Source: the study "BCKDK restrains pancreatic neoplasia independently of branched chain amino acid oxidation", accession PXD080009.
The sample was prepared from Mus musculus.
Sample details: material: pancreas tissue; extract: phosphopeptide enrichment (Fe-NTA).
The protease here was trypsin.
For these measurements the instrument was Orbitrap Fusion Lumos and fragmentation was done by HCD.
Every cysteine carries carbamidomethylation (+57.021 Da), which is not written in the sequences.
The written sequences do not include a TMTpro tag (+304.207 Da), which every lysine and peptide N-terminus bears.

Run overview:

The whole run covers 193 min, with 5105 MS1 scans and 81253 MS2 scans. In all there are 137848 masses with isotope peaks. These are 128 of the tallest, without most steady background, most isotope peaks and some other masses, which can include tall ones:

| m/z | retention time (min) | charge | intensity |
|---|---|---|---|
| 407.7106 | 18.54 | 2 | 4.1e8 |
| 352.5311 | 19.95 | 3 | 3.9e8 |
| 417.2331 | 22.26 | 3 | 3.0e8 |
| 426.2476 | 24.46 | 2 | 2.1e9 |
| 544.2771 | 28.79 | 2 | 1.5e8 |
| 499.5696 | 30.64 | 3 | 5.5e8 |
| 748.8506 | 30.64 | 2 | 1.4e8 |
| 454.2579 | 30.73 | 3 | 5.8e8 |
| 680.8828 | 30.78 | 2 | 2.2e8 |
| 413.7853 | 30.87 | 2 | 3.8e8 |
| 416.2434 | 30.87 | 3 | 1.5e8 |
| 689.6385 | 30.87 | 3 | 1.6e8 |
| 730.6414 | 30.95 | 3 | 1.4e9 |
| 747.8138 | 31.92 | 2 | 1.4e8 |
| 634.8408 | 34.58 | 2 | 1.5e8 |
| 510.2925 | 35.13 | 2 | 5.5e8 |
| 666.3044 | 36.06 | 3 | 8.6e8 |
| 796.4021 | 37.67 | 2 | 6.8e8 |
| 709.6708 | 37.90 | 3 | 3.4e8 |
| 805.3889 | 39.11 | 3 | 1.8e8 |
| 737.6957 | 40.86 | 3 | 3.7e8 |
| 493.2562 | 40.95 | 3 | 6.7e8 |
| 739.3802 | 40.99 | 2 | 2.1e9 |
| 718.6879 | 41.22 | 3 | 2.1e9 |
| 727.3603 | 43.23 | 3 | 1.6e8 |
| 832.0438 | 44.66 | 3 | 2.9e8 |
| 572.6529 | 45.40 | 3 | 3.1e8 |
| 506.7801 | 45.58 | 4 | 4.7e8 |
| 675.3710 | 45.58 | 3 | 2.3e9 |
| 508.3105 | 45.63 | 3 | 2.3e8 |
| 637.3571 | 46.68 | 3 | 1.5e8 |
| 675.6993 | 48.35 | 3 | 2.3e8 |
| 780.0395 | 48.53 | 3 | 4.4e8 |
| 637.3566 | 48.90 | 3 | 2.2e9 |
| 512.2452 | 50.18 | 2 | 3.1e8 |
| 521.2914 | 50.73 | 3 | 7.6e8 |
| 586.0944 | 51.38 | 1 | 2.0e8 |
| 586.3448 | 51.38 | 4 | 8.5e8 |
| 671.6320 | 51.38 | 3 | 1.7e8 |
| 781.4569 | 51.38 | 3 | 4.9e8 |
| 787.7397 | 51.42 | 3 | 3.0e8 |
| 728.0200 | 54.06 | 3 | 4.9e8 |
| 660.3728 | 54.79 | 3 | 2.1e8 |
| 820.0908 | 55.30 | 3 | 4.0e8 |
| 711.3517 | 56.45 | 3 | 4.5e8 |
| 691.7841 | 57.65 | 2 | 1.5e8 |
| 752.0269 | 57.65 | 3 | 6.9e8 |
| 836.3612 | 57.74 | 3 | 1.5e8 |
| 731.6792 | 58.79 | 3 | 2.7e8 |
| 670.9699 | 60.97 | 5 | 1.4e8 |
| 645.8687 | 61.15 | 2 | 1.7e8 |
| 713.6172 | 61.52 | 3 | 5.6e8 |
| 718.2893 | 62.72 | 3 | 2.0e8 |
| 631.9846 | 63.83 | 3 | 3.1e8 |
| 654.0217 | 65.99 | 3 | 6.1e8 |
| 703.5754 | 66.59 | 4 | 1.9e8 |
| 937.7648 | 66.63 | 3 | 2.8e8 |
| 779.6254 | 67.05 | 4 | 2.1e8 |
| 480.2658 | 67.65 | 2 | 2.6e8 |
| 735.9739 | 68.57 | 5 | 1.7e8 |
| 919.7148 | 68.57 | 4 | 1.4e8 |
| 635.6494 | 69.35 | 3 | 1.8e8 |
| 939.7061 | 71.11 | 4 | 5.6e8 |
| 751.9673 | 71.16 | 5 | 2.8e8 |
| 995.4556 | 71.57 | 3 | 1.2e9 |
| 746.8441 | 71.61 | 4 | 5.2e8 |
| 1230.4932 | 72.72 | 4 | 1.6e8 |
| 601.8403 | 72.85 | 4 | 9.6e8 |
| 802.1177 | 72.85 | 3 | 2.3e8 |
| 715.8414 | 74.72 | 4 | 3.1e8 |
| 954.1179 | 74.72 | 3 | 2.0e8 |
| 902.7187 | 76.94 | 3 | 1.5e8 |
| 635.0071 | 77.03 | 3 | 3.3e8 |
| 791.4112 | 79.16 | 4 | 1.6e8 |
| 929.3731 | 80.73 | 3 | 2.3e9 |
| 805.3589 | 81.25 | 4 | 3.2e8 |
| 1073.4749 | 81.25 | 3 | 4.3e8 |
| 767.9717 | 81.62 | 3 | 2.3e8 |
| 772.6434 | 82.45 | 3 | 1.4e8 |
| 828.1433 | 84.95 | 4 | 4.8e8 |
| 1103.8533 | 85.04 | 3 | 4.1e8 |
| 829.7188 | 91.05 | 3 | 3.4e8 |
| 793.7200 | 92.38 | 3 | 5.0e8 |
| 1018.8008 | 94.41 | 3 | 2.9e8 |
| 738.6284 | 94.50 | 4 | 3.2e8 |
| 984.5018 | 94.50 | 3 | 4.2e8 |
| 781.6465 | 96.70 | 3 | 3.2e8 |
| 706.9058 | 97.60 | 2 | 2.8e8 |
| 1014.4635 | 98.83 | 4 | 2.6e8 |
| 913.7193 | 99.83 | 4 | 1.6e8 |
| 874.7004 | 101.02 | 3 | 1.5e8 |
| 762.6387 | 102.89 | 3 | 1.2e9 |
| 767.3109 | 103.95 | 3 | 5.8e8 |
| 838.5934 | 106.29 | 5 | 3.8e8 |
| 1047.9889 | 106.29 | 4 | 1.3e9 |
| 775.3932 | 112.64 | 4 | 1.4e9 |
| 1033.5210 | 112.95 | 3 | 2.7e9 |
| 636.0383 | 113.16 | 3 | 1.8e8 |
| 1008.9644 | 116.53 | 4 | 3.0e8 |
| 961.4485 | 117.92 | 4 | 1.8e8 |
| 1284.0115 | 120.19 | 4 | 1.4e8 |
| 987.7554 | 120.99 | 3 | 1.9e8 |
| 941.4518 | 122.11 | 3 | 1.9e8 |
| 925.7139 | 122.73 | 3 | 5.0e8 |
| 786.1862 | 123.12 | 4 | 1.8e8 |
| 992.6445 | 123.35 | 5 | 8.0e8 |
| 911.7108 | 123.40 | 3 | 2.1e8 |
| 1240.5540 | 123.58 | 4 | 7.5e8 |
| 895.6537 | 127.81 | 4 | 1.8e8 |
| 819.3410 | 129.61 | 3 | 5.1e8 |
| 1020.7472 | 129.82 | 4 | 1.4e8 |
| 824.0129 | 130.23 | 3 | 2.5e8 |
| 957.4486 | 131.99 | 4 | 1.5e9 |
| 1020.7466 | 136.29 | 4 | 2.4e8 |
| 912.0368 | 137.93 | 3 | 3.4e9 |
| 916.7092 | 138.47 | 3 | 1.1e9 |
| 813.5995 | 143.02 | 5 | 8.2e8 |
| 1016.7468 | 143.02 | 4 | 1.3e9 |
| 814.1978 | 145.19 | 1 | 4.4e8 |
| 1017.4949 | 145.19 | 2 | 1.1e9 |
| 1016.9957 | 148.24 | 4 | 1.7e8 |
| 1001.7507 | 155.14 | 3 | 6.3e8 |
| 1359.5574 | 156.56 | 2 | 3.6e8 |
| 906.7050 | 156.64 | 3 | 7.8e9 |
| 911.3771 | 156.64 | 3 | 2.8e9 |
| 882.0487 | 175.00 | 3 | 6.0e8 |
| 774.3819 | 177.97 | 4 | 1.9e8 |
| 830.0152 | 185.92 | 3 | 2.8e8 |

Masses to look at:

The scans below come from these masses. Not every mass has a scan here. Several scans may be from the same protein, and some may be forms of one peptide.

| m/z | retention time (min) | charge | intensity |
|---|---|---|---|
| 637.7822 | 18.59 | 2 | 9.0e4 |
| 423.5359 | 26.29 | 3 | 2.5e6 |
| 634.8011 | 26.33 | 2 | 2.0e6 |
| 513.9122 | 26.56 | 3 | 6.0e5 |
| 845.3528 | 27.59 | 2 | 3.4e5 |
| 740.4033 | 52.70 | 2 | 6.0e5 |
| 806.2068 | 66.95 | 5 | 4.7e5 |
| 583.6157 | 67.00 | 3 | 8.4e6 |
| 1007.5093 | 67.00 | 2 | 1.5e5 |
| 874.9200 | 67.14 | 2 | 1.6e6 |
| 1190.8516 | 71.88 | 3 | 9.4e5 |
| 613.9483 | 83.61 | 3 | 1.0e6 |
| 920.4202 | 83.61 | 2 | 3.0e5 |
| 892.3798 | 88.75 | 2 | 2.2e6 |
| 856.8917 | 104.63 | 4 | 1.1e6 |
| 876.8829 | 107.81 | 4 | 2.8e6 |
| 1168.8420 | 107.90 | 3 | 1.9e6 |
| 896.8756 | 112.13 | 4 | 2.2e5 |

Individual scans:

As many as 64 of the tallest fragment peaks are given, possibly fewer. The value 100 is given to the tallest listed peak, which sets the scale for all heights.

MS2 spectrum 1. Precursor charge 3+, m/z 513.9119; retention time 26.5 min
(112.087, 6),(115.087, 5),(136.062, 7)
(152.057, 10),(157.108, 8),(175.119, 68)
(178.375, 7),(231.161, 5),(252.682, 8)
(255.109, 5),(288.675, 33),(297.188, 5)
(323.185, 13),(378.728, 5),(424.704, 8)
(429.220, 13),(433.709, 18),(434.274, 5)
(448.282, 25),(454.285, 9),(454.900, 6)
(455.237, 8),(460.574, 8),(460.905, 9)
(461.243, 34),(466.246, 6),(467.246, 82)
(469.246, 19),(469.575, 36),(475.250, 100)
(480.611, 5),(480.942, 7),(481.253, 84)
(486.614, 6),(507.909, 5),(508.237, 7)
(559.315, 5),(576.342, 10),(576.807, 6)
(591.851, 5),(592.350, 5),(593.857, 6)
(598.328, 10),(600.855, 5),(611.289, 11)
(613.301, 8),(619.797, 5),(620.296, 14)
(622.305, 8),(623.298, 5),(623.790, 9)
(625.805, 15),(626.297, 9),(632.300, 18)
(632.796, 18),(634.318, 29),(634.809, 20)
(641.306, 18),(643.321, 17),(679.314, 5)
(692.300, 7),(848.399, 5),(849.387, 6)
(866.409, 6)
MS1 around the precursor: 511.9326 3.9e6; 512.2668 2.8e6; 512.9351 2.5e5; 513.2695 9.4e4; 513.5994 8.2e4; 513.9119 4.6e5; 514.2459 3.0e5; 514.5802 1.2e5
Fragment assignments:
- y(1) +R, 175.119
- b(1)²⁺ +R, 231.161
- b(2) +D, 576.342
- b(2)²⁺, 288.675
- y(1)-H2O, 157.108
- y(3)-NH3, 429.220
- y(5)-NH3, 679.314
- y(7)-H3PO4, 866.409
- y(7)-H3PO4²⁺, 433.709
- b(2)-NH3, 559.315
- b(3)-H3PO4²⁺, 323.185
- b(7)-H3PO4²⁺, 576.807
- b(8)-H3PO4²⁺, 634.318
- precursor-H3PO4³⁺, 481.253
- precursor-H2O³⁺, 507.909
- precursor-NH3³⁺, 508.237
- imm R-NH3, 112.087
Best hit: RDS[Phospho]TSYRDR
Reliability: good, 95%

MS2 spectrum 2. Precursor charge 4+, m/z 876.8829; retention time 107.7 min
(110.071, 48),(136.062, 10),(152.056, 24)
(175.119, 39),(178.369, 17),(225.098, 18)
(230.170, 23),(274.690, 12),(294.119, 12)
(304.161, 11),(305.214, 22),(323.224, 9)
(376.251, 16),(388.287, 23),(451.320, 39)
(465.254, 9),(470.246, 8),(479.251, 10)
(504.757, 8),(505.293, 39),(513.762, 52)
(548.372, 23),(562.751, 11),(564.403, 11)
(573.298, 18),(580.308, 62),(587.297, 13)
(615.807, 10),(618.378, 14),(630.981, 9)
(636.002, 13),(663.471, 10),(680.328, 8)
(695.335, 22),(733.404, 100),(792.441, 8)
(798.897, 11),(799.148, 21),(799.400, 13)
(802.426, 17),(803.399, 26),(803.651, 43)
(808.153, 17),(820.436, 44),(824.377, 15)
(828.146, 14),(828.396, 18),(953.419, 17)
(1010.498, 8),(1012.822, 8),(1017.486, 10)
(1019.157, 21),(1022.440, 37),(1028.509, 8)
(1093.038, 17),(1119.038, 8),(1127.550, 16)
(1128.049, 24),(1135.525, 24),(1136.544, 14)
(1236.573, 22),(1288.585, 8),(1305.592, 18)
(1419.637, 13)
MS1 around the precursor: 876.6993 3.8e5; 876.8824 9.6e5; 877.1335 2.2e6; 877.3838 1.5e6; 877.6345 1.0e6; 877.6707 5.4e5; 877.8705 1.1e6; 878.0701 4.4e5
Fragment assignments:
- y(1) +R, 175.119
- y(2) +E, 304.161
- y(4) +YI, 580.308
- y(5) +D, 695.335
- y(6) +E, 824.377
- y(7) +E, 953.419
- b(1) +A, 376.251
- b(2) +E, 505.293
- b(3) +I, 618.378
- b(4) +D, 733.404
- b(5) +S, 820.436
- b(6)²⁺ +H, 479.251
- b(7)²⁺ +S[Phospho], 562.751
- y(8)-H3PO4, 1022.440
- y(9)-H3PO4, 1135.525
- y(10)-H3PO4, 1236.573
- b(5)-H2O, 802.426
- b(6)-H2O²⁺, 470.246
- b(7)-H3PO4²⁺, 513.762
- b(8)-H3PO4²⁺, 587.297
- b(9)-H3PO4²⁺, 615.807
- b(10)-H3PO4²⁺, 680.328
- a(5), 792.441
- internal-SH, 225.098
- imm H, 110.071
- intact tag, 305.214
Best hit: AEIDSHS[Phospho]FGEKNS[Phospho]TLS[Phospho]EEDYIER
Reliability: good, 95%

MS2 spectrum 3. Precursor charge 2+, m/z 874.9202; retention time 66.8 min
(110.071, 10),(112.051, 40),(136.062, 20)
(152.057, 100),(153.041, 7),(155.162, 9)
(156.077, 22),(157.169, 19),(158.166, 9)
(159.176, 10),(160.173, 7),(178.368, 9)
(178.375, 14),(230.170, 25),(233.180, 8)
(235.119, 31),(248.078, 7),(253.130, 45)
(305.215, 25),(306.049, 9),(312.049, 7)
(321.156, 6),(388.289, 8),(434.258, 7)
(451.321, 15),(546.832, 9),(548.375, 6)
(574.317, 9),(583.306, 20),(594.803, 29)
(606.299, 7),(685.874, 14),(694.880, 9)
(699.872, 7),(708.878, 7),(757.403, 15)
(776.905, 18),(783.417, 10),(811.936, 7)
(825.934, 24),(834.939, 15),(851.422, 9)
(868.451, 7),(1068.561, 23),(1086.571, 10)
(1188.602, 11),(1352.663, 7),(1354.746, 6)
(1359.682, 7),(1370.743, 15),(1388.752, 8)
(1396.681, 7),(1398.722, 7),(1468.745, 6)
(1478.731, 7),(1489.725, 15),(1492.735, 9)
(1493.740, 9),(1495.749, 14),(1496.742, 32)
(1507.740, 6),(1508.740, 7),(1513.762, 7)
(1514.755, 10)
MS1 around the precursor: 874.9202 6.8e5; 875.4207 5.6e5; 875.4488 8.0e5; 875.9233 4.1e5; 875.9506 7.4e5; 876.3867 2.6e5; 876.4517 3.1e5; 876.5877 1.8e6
Fragment assignments:
- y(1) +H, 156.077
- y(2) +P, 253.130
- b(2) +YD, 583.306
- b(4) +ER, 868.451
- y(2)-H2O, 235.119
- y(8)-H3PO4, 783.417
- y(10)-H3PO4, 1068.561
- b(4)-NH3, 851.422
- b(8)-H3PO4, 1188.602
- b(8)-H3PO4²⁺, 594.803
- b(10)-H3PO4, 1398.722
- b(10)-H3PO4²⁺, 699.872
- precursor-H3PO4²⁺, 825.934
- imm H, 110.071
- intact tag, 305.215
Best hit: YDERPGPS[Phospho]PLPH
Reliability: good, 90%

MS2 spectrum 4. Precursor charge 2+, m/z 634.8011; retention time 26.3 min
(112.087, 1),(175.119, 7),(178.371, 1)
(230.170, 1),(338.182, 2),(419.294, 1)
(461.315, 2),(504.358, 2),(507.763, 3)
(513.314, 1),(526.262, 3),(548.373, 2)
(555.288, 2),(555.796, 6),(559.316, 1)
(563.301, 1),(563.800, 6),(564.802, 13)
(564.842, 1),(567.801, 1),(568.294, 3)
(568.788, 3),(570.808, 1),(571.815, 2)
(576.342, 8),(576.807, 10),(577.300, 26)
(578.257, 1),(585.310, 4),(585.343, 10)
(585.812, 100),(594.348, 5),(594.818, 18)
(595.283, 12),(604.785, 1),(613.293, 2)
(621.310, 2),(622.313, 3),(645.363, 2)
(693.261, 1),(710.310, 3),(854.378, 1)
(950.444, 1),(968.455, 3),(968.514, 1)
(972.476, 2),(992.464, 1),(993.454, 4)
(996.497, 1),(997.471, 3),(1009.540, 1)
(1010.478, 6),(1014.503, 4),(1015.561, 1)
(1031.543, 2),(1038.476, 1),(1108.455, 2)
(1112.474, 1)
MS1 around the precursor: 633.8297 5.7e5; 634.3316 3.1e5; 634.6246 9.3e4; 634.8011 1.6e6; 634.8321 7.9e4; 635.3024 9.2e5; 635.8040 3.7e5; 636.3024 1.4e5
Fragment assignments:
- y(1) +R, 175.119
- y(2) +Y, 338.182
- y(4) +TS, 526.262
- y(5) +S[Phospho], 693.261
- b(1) +R, 461.315
- b(2) +D, 576.342
- y(5)-H3PO4, 595.283
- y(6)-H3PO4, 710.310
- b(2)-NH3, 559.316
- b(3)-H3PO4, 645.363
- b(6)-H3PO4, 996.497
- precursor-H3PO4²⁺, 585.812
- imm R-NH3, 112.087
Best hit: RDS[Phospho]TSYR
Reliability: good, 95%

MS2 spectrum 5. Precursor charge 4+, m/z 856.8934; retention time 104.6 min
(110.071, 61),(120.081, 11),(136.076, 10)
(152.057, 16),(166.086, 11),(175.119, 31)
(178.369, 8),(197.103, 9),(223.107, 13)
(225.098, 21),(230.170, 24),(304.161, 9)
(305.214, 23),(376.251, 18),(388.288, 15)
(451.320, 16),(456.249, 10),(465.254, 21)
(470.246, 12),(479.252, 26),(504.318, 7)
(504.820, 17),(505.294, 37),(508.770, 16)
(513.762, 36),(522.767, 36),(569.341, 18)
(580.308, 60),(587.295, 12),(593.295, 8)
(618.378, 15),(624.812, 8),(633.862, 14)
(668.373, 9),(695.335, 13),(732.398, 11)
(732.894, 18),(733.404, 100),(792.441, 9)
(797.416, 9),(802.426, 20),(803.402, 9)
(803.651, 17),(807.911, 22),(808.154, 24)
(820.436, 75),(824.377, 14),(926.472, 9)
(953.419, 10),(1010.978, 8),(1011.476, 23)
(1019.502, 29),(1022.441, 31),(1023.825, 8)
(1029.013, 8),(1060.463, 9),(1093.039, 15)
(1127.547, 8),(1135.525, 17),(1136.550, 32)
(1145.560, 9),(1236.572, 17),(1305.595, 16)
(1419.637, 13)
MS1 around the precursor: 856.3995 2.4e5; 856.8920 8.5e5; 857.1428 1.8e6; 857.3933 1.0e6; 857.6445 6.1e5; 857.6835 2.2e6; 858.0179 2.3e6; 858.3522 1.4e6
Fragment assignments:
- y(1) +R, 175.119
- y(2) +E, 304.161
- y(4) +YI, 580.308
- y(5) +D, 695.335
- y(6) +E, 824.377
- y(7) +E, 953.419
- b(1) +A, 376.251
- b(2) +E, 505.294
- b(3) +I, 618.378
- b(4) +D, 733.404
- b(5) +S, 820.436
- b(6)²⁺ +H, 479.252
- b(16)²⁺, 1236.572
- y(8)-H3PO4, 1022.441
- y(9)-H3PO4, 1135.525
- b(5)-H2O, 802.426
- b(6)-H2O²⁺, 470.246
- b(7)-H3PO4²⁺, 513.762
- b(8)-H3PO4²⁺, 587.295
- a(5), 792.441
- internal-SH-CO, 197.103
- internal-SH, 225.098
- imm H, 110.071
- imm F, 120.081
- imm Y, 136.076
- intact tag, 305.214
Best hit: AEIDSHS[Phospho]FGEKNSTLS[Phospho]EEDYIER
Reliability: tentative, 40%
Other candidates: AEIDSHSFGEKNS[Phospho]TLS[Phospho]EEDYIER - tentative, 40%; AEIDSHSFGEKNST[Phospho]LS[Phospho]EEDYIER - speculative, 20%

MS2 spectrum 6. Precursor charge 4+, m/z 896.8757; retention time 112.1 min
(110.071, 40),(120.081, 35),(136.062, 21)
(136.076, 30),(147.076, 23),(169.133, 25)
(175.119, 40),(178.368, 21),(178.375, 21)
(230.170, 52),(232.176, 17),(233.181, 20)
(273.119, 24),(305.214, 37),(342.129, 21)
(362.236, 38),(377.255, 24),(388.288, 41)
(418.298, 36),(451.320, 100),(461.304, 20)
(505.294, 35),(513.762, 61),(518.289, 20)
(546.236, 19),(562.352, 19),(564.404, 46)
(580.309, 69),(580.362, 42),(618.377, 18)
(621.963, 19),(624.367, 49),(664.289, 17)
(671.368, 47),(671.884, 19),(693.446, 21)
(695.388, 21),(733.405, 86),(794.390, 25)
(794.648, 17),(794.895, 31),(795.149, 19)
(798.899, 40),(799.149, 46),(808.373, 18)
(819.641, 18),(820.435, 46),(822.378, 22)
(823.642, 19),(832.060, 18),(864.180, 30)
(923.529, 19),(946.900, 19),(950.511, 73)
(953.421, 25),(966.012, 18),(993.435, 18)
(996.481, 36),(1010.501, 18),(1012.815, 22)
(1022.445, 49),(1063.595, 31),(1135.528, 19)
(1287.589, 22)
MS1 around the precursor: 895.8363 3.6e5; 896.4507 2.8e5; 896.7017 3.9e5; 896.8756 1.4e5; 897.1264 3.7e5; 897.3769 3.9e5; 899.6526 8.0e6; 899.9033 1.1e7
Against scan 2, the neutral mass is about 79.97 Da heavier. Recurring here: that scan's b(2), b(3), b(4), b(5), y(1), y(4) and y(7).
Fragment assignments:
- y(1) +R, 175.119
- y(4) +YIE, 580.309
- y(7) +EED, 953.421
- b(2) +AE, 505.294
- b(3) +I, 618.377
- b(4) +D, 733.405
- b(5) +S, 820.435
- y(8)-H3PO4, 1022.445
- y(9)-H3PO4, 1135.528
- b(7)-H3PO4²⁺, 513.762
- imm H, 110.071
- imm F, 120.081
- imm Y, 136.076
- intact tag, 305.214
Best hit: AEIDSHS[Phospho]FGEKNS[Phospho]T[Phospho]LS[Phospho]EEDYIER
Reliability: good, 85%

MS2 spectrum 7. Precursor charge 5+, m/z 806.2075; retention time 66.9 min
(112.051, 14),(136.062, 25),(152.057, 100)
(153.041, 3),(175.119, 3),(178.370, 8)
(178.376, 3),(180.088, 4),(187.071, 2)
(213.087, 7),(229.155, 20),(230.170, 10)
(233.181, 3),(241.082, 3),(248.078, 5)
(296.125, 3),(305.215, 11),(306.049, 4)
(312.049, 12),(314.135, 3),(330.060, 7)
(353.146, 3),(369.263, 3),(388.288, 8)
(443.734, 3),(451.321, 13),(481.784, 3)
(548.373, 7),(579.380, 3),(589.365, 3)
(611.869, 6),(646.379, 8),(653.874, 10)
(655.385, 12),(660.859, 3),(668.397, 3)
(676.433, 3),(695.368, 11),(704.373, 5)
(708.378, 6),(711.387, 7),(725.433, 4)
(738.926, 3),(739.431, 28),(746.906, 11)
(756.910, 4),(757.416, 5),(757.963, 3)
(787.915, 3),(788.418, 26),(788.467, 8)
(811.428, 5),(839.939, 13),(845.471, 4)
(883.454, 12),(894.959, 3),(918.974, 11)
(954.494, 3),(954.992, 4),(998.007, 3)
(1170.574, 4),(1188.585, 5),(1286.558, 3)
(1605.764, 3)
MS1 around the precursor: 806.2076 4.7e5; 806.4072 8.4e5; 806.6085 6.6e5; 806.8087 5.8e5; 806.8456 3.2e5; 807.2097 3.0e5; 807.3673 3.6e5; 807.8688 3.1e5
Fragment assignments:
- y(1) +K, 451.321
- y(2) +Q, 579.380
- y(6)²⁺, 481.784
- y(9)²⁺ +TSR, 653.874
- y(10)²⁺ +D, 711.387
- y(11)²⁺ +A, 746.906
- y(12)²⁺ +E, 811.428
- y(13)²⁺ +G, 839.939
- y(14)²⁺ +S, 883.454
- y(15)²⁺ +A, 918.974
- y(16)²⁺ +A, 954.494
- y(17)²⁺ +S, 998.007
- b(1)²⁺ +K, 369.263
- b(6)²⁺, 660.859
- b(7)²⁺ +S, 704.373
- b(9)²⁺ +PA, 788.418
- b(6)-H3PO4²⁺, 611.869
- b(7)-H3PO4²⁺, 655.385
- b(7)-H2O²⁺, 695.368
- b(9)-H3PO4²⁺, 739.431
- b(11)-H3PO4²⁺, 845.471
- internal-ESP-H2O, 296.125
- internal-ESP, 314.135
- intact tag, 305.215
- y(16)²⁺ 13C, 954.992
Best hit: KLSS[Phospho]SESPAPDTGSSAASGEADTSRPGTQQK
Reliability: speculative, 35%
Other candidates: KLS[Phospho]SSESPAPDTGSSAASGEADTSRPGTQQK - speculative, 35%; KLSSS[Phospho]ESPAPDTGSSAASGEADTSRPGTQQK - speculative, 25%

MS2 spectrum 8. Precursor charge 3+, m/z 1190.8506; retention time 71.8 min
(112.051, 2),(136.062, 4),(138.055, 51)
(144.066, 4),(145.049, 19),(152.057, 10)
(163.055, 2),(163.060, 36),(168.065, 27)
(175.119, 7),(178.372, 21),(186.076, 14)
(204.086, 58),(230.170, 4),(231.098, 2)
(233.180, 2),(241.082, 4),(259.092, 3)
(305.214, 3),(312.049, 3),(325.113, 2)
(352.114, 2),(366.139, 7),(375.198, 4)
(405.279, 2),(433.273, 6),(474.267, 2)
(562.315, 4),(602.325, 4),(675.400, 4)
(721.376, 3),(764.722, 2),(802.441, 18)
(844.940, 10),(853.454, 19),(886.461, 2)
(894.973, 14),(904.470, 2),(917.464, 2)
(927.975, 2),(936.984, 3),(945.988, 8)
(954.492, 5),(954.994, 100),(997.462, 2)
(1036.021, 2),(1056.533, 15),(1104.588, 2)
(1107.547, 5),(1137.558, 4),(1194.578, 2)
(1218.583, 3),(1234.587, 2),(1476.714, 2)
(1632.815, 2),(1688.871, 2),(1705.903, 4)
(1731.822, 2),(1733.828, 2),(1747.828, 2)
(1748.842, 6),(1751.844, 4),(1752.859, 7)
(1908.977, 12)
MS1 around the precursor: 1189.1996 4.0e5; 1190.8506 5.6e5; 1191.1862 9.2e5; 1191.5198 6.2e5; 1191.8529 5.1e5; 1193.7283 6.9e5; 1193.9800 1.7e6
Fragment assignments:
- y(1) +R, 175.119
- y(3) +AE, 375.198
- y(4) +V, 474.267
- y(5) +Q, 602.325
- y(7) +SL, 802.441
- y(8) +D, 917.464
- b(1) +Q, 433.273
- b(2) +E, 562.315
- b(3) +L, 675.400
- b(5) +ND, 904.470
- b(7) +SL, 1104.588
- b(5)-H2O, 886.461
- a(1), 405.279
- HexNAc fragment, 138.055
- HexNAc fragment, 144.066
- HexNAc-2H2O, 168.065
- HexNAc-H2O, 186.076
- HexNAc, 204.086
- HexHexNAc, 366.139
- Y0²⁺, 853.454
- Y1²⁺, 954.994
- Y2²⁺, 1056.533
- Y3²⁺, 1137.558
- Y4²⁺, 1218.583
- Y0, 1705.903
- Y1, 1908.977
- intact tag, 305.214
Best hit: QELN[Glycan:HexNAc2Hex9]DSLQVAER
Reliability: good, 90%

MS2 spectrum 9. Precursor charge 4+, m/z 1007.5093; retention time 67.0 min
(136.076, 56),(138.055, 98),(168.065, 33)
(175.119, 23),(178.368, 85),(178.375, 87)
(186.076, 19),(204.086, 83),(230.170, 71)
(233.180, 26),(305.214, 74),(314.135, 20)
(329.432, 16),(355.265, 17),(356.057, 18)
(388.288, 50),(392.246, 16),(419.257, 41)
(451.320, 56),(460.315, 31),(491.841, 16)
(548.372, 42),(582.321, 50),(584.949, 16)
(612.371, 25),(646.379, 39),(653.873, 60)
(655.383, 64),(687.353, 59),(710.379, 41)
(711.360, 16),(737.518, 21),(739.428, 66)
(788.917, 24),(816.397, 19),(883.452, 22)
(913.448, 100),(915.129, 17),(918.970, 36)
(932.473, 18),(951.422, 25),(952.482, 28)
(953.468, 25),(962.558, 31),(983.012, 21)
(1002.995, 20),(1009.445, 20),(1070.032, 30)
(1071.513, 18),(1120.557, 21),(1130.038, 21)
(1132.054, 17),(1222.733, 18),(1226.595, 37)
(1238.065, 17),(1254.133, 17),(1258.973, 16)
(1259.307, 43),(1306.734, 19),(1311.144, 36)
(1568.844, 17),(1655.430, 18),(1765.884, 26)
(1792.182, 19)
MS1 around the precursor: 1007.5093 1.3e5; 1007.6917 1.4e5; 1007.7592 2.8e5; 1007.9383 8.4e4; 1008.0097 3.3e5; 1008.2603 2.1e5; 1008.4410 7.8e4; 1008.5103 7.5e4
Fragment assignments:
- y(1) +K, 451.320
- y(6), 962.558
- y(9) +TSR, 1306.734
- y(9)²⁺, 653.873
- y(14), 1765.884
- y(14)²⁺, 883.452
- y(15)²⁺ +A, 918.970
- y(19)²⁺, 1070.032
- y(20)²⁺ +T, 1120.557
- y(22)²⁺ +PD, 1226.595
- b(1) +K, 737.518
- b(3)-H3PO4²⁺, 460.315
- b(6)-H3PO4, 1222.733
- b(7)-H3PO4²⁺, 655.383
- b(9)-H3PO4²⁺, 739.428
- precursor-H3PO4⁴⁺, 983.012
- precursor-H2O⁴⁺, 1002.995
- internal-ESP, 314.135
- intact tag, 305.214
Best hit: KLS[Phospho]SSESPAPDTGSSAASGEADTSRPGTQQK
Reliability: tentative, 55%
Other candidates: KLSSSES[Phospho]PAPDTGSSAASGEADTSRPGTQQK - speculative, 20%; KLSS[Phospho]SESPAPDTGSSAASGEADTSRPGTQQK - speculative, 5%; KLSSS[Phospho]ESPAPDTGSSAASGEADTSRPGTQQK - speculative, 5%

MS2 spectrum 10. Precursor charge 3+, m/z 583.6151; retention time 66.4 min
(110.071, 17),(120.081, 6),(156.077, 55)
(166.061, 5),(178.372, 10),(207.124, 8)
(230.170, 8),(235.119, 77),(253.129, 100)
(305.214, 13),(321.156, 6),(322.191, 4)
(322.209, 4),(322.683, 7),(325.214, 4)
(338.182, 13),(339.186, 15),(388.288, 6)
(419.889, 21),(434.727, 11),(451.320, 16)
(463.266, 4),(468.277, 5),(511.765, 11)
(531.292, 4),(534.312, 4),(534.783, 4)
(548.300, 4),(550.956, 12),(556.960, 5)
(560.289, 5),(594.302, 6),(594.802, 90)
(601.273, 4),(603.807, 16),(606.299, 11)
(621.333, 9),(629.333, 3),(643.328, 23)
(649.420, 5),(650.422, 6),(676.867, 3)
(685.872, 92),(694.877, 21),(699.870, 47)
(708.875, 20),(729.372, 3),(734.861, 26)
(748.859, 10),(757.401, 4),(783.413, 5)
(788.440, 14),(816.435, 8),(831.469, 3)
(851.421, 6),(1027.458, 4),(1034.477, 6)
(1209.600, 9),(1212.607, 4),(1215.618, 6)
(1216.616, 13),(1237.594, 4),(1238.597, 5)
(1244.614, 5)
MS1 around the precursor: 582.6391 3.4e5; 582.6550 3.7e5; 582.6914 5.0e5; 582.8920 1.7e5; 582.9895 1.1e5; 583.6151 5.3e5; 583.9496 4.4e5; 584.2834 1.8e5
Fragment assignments:
- y(1) +H, 156.077
- y(2) +P, 253.129
- y(4) +PL, 463.266
- b(1) +Y, 468.277
- b(4)²⁺ +DER, 434.727
- b(6)²⁺ +PG, 511.765
- b(7)²⁺ +P, 560.289
- b(10)²⁺ +S[Phospho]PL, 748.859
- y(2)-H2O, 235.119
- y(8)-H3PO4, 783.413
- y(10)-H3PO4²⁺, 534.783
- b(4)-NH3, 851.421
- b(8)-H3PO4²⁺, 594.802
- b(9)-H3PO4²⁺, 643.328
- b(10)-H3PO4²⁺, 699.870
- precursor-H3PO4³⁺, 550.956
- imm H, 110.071
- intact tag, 305.214
Best hit: YDERPGPS[Phospho]PLPH
Reliability: firm, 99%

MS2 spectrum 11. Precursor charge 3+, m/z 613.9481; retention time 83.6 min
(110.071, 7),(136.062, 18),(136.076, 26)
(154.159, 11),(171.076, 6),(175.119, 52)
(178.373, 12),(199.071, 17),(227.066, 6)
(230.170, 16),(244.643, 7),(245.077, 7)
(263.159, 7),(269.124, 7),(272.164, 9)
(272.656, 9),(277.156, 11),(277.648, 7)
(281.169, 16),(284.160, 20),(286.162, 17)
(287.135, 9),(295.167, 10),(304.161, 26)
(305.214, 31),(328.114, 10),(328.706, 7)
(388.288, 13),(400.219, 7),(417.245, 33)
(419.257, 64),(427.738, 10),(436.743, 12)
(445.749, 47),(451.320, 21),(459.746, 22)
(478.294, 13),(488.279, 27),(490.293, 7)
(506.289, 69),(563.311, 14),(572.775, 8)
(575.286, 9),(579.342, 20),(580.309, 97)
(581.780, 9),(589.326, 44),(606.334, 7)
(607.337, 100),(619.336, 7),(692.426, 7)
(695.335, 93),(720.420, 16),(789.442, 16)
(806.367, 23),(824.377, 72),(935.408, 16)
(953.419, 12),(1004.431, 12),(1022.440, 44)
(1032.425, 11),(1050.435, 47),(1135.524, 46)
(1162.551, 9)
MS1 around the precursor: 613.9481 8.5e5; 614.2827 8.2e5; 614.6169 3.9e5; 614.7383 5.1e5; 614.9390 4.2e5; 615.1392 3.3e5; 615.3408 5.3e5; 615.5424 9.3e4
Compared with scan 2, this peptide measures about 1664.68 Da lighter. Recurring here: scan 2's y(1), y(2), y(4), y(5), y(6) and y(7).
Fragment assignments:
- y(1) +R, 175.119
- y(2) +E, 304.161
- y(3) +I, 417.245
- y(4) +Y, 580.309
- y(5) +D, 695.335
- y(6) +E, 824.377
- y(7) +E, 953.419
- b(1) +N, 419.257
- b(2) +S, 506.289
- b(3) +T, 607.337
- b(4) +L, 720.420
- y(2)-NH3, 287.135
- y(3)-NH3, 400.219
- y(6)-H2O, 806.367
- y(7)-H2O, 935.408
- y(8)-H3PO4, 1022.440
- y(9)-H3PO4, 1135.524
- b(2)-H2O, 488.279
- b(3)-H2O, 589.326
- b(5)-H3PO4, 789.442
- b(8)-H3PO4, 1162.551
- a(2), 478.294
- a(3), 579.342
- a(4), 692.426
- internal-ED-H2O, 227.066
- internal-ED, 245.077
- internal-YI, 277.156
- imm Y, 136.076
- intact tag, 305.214
Best hit: NSTLS[Phospho]EEDYIER
Reliability: firm, 99%

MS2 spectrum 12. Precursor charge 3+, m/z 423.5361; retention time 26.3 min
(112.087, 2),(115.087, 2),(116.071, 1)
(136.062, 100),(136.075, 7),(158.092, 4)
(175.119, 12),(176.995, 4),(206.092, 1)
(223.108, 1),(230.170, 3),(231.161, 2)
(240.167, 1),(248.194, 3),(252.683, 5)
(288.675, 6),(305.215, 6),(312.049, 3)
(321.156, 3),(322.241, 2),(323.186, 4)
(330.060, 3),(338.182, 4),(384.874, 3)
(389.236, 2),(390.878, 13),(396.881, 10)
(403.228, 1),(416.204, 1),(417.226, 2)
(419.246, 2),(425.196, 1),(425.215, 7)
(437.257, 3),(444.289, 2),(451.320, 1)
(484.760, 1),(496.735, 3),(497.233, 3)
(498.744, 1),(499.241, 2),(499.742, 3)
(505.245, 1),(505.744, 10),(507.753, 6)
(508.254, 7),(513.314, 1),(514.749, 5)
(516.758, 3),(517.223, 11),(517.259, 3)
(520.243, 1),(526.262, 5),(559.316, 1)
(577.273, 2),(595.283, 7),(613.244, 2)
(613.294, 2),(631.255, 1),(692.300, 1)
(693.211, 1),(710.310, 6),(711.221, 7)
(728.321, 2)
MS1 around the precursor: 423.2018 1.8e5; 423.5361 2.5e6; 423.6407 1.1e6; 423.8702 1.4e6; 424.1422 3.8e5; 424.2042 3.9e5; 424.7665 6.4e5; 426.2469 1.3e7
Same neutral mass as scan 4, at another charge and at about the same time. Shared peaks include that scan's y(1), y(2) and y(4).
Fragment assignments:
- y(1) +R, 175.119
- y(2) +Y, 338.182
- y(3) +S, 425.215
- y(4) +T, 526.262
- b(1)²⁺ +R, 231.161
- b(2)²⁺ +D, 288.675
- y(1)-NH3, 158.092
- y(2)-NH3, 321.156
- y(4)-H2O, 508.254
- y(5)-H3PO4, 595.283
- y(6)-H3PO4, 710.310
- b(2)-NH3, 559.316
- b(3)-H3PO4²⁺, 323.186
- b(5)-H3PO4²⁺, 417.226
- precursor-H3PO4³⁺, 390.878
- imm R-NH3, 112.087
- imm Y, 136.075
- intact tag, 305.215
Best hit: RDS[Phospho]TSYR
Reliability: firm, 98%

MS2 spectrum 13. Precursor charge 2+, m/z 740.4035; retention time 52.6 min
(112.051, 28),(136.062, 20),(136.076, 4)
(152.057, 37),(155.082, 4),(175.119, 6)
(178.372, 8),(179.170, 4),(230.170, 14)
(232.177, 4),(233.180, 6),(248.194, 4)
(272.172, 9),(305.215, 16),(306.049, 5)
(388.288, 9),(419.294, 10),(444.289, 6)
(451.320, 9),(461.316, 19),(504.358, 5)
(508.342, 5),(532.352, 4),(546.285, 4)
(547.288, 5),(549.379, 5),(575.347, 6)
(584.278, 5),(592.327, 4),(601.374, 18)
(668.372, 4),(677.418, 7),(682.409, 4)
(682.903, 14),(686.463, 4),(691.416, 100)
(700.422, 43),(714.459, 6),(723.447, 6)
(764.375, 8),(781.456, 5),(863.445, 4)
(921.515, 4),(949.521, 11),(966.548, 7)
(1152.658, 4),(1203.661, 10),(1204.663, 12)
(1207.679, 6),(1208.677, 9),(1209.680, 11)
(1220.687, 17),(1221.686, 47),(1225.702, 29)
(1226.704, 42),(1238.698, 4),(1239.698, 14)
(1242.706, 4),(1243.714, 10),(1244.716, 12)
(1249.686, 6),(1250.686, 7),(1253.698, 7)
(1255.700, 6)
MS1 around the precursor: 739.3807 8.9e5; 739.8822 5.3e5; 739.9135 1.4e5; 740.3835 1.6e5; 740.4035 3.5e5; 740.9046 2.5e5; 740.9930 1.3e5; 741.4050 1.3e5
Fragment assignments:
- y(1) +K, 451.320
- y(2) +G, 508.342
- y(3) +C, 668.372
- y(4) +L, 781.456
- b(1) +R, 461.316
- b(2) +A, 532.352
- y(6)-H3PO4, 921.515
- b(3)-H3PO4, 601.374
- b(4)-H3PO4, 714.459
- a(2), 504.358
- precursor-H3PO4²⁺, 691.416
- intact tag, 305.215
Best hit: RAS[Phospho]LCGK
Reliability: firm, 99%

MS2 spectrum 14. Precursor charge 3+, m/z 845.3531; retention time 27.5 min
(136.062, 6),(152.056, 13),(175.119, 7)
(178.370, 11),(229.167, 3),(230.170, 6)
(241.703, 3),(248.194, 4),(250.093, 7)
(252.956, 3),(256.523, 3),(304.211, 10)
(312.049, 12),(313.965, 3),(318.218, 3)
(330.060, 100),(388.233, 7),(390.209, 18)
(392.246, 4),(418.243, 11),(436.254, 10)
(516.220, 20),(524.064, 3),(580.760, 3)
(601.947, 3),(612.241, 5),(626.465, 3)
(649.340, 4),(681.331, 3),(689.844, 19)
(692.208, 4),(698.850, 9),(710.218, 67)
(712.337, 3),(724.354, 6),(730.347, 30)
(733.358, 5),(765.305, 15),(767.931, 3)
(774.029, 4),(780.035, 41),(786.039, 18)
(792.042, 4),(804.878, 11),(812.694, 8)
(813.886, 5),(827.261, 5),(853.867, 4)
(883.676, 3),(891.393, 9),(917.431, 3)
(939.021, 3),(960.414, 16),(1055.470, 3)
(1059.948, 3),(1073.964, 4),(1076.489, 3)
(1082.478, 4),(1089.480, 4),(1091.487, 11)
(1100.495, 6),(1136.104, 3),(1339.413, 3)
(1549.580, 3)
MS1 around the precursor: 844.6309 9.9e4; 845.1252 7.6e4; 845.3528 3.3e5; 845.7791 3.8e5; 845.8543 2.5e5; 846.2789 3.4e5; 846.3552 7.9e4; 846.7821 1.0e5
Fragment assignments:
- y(1) +R, 175.119
- y(3) +TN, 390.209
- y(6) +PQD, 730.347
- b(1) +S, 392.246
- b(5), 891.393
- y(6)-H2O, 712.337
- y(12)-H3PO4²⁺, 689.844
- b(6)-H3PO4, 960.414
- b(12)-H3PO4²⁺, 853.867
- precursor-H3PO4³⁺, 812.694
Best hit: SSHCDS[Phospho]PPRSQT[Phospho]PQDTNR
Reliability: tentative, 50%
Other candidates: SSHCDS[Phospho]PPRS[Phospho]QTPQDTNR - speculative, 15%; SS[Phospho]HCDSPPRSQT[Phospho]PQDTNR - speculative, 15%

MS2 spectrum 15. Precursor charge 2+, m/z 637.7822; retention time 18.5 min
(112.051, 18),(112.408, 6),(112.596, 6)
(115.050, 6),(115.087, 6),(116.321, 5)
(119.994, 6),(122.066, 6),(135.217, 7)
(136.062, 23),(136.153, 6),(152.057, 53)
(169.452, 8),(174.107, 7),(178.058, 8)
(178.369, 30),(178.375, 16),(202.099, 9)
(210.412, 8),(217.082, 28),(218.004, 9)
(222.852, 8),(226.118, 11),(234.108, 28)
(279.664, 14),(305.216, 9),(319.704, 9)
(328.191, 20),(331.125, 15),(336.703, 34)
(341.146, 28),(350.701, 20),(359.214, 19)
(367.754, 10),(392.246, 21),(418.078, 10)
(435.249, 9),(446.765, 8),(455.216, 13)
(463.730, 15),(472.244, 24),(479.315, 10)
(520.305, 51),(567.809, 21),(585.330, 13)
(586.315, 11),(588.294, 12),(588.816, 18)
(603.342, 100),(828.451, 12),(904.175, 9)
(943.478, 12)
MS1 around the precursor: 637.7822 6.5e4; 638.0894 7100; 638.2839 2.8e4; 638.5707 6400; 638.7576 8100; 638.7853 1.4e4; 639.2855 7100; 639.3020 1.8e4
Fragment assignments:
- y(2) +TN, 234.108
- b(1) +S, 392.246
- b(2) +Q, 520.305
- y(1)-H2O, 115.050
- y(2)-NH3, 217.082
- y(3)-H2O, 331.125
- b(3)-H3PO4, 603.342
- b(5)-H3PO4, 828.451
- b(6)-H3PO4, 943.478
- internal-PQD, 341.146
- intact tag, 305.216
Best hit: SQT[Phospho]PQDTN
Reliability: firm, 99%

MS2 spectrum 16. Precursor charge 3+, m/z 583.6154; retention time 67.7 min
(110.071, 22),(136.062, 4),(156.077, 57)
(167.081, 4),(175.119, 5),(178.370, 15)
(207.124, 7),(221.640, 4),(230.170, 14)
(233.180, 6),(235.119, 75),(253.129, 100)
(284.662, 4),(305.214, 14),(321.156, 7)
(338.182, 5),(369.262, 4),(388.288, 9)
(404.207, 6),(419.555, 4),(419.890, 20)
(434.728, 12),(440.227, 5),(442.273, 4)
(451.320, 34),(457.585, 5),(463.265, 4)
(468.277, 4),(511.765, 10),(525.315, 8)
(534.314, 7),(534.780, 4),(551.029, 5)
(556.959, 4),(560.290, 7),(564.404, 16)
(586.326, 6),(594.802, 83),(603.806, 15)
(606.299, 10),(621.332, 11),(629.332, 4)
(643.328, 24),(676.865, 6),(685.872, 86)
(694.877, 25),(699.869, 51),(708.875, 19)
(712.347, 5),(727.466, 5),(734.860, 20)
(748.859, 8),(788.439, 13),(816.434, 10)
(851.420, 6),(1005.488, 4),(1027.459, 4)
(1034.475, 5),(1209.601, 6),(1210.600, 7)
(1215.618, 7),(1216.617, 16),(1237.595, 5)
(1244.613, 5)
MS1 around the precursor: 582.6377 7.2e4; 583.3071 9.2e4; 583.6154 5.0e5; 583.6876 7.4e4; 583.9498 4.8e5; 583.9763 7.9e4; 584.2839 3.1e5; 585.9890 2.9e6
The same precursor as scan 10. Shared peaks include that scan's b(1), b(4)²⁺, b(6)²⁺, b(7)²⁺, b(10)²⁺, y(1), y(2) and y(4).
Fragment assignments:
- y(1) +H, 156.077
- y(2) +P, 253.129
- y(4) +PL, 463.265
- b(1) +Y, 468.277
- b(3) +DE, 712.347
- b(4)²⁺ +R, 434.728
- b(6)²⁺ +PG, 511.765
- b(7)²⁺ +P, 560.290
- b(10)²⁺ +S[Phospho]PL, 748.859
- y(2)-H2O, 235.119
- y(10)-H3PO4²⁺, 534.780
- b(4)-NH3, 851.420
- b(6)-NH3, 1005.488
- b(8)-H3PO4²⁺, 594.802
- b(9)-H3PO4²⁺, 643.328
- b(10)-H3PO4²⁺, 699.869
- internal-ERPG, 440.227
- imm H, 110.071
- intact tag, 305.214
Best hit: YDERPGPS[Phospho]PLPH
Reliability: firm, 99%

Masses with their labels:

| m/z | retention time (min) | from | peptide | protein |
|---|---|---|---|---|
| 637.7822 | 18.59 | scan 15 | SQT[Phospho]PQDTN | Bnip3 |
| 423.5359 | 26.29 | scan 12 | RDS[Phospho]TSYR | Ddx17 |
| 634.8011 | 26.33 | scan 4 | RDS[Phospho]TSYR | Ddx17 |
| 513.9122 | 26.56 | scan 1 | RDS[Phospho]TSYRDR | Ddx17 |
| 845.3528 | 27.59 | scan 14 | SSHCDS[Phospho]PPRSQT[Phospho]PQDTNR (site uncertain) | Bnip3 |
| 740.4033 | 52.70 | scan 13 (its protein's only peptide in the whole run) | RAS[Phospho]LCGK | Klc1 (rests on one peptide) |
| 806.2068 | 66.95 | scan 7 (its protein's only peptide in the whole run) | KLSS[Phospho]SESPAPDTGSSAASGEADTSRPGTQQK (site uncertain) | Kif21a (rests on one peptide) |
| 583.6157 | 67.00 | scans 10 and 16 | YDERPGPS[Phospho]PLPH | Snrnp70 |
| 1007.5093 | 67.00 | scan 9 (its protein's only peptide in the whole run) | KLS[Phospho]SSESPAPDTGSSAASGEADTSRPGTQQK (site uncertain) | Kif21a (rests on one peptide) |
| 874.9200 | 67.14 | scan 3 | YDERPGPS[Phospho]PLPH | Snrnp70 |
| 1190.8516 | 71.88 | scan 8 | QELN[Glycan:HexNAc2Hex9]DSLQVAER | Clu |
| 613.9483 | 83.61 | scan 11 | NSTLS[Phospho]EEDYIER | Bnip3 |
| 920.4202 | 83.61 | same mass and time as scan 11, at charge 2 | NSTLS[Phospho]EEDYIER | Bnip3 |
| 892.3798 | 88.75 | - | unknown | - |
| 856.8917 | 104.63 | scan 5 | AEIDSHS[Phospho]FGEKNSTLS[Phospho]EEDYIER (site uncertain) | Bnip3 |
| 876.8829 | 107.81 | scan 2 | AEIDSHS[Phospho]FGEKNS[Phospho]TLS[Phospho]EEDYIER | Bnip3 |
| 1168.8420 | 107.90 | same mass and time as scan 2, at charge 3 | AEIDSHS[Phospho]FGEKNS[Phospho]TLS[Phospho]EEDYIER | Bnip3 |
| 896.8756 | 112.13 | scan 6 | AEIDSHS[Phospho]FGEKNS[Phospho]T[Phospho]LS[Phospho]EEDYIER | Bnip3 |

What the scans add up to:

- Scans 1, 4 and 12: 2 peptides of Probable ATP-dependent RNA helicase DDX17 (Ddx17, Q501J6). These scans cover residues 518-526 of its 650 residues.
- Scans 2, 5, 6, 11, 14 and 15: 4 peptides of BCL2/adenovirus E1B 19 kDa protein-interacting protein 3 (Bnip3, O55003). These scans cover residues 55-95 of its 187 residues.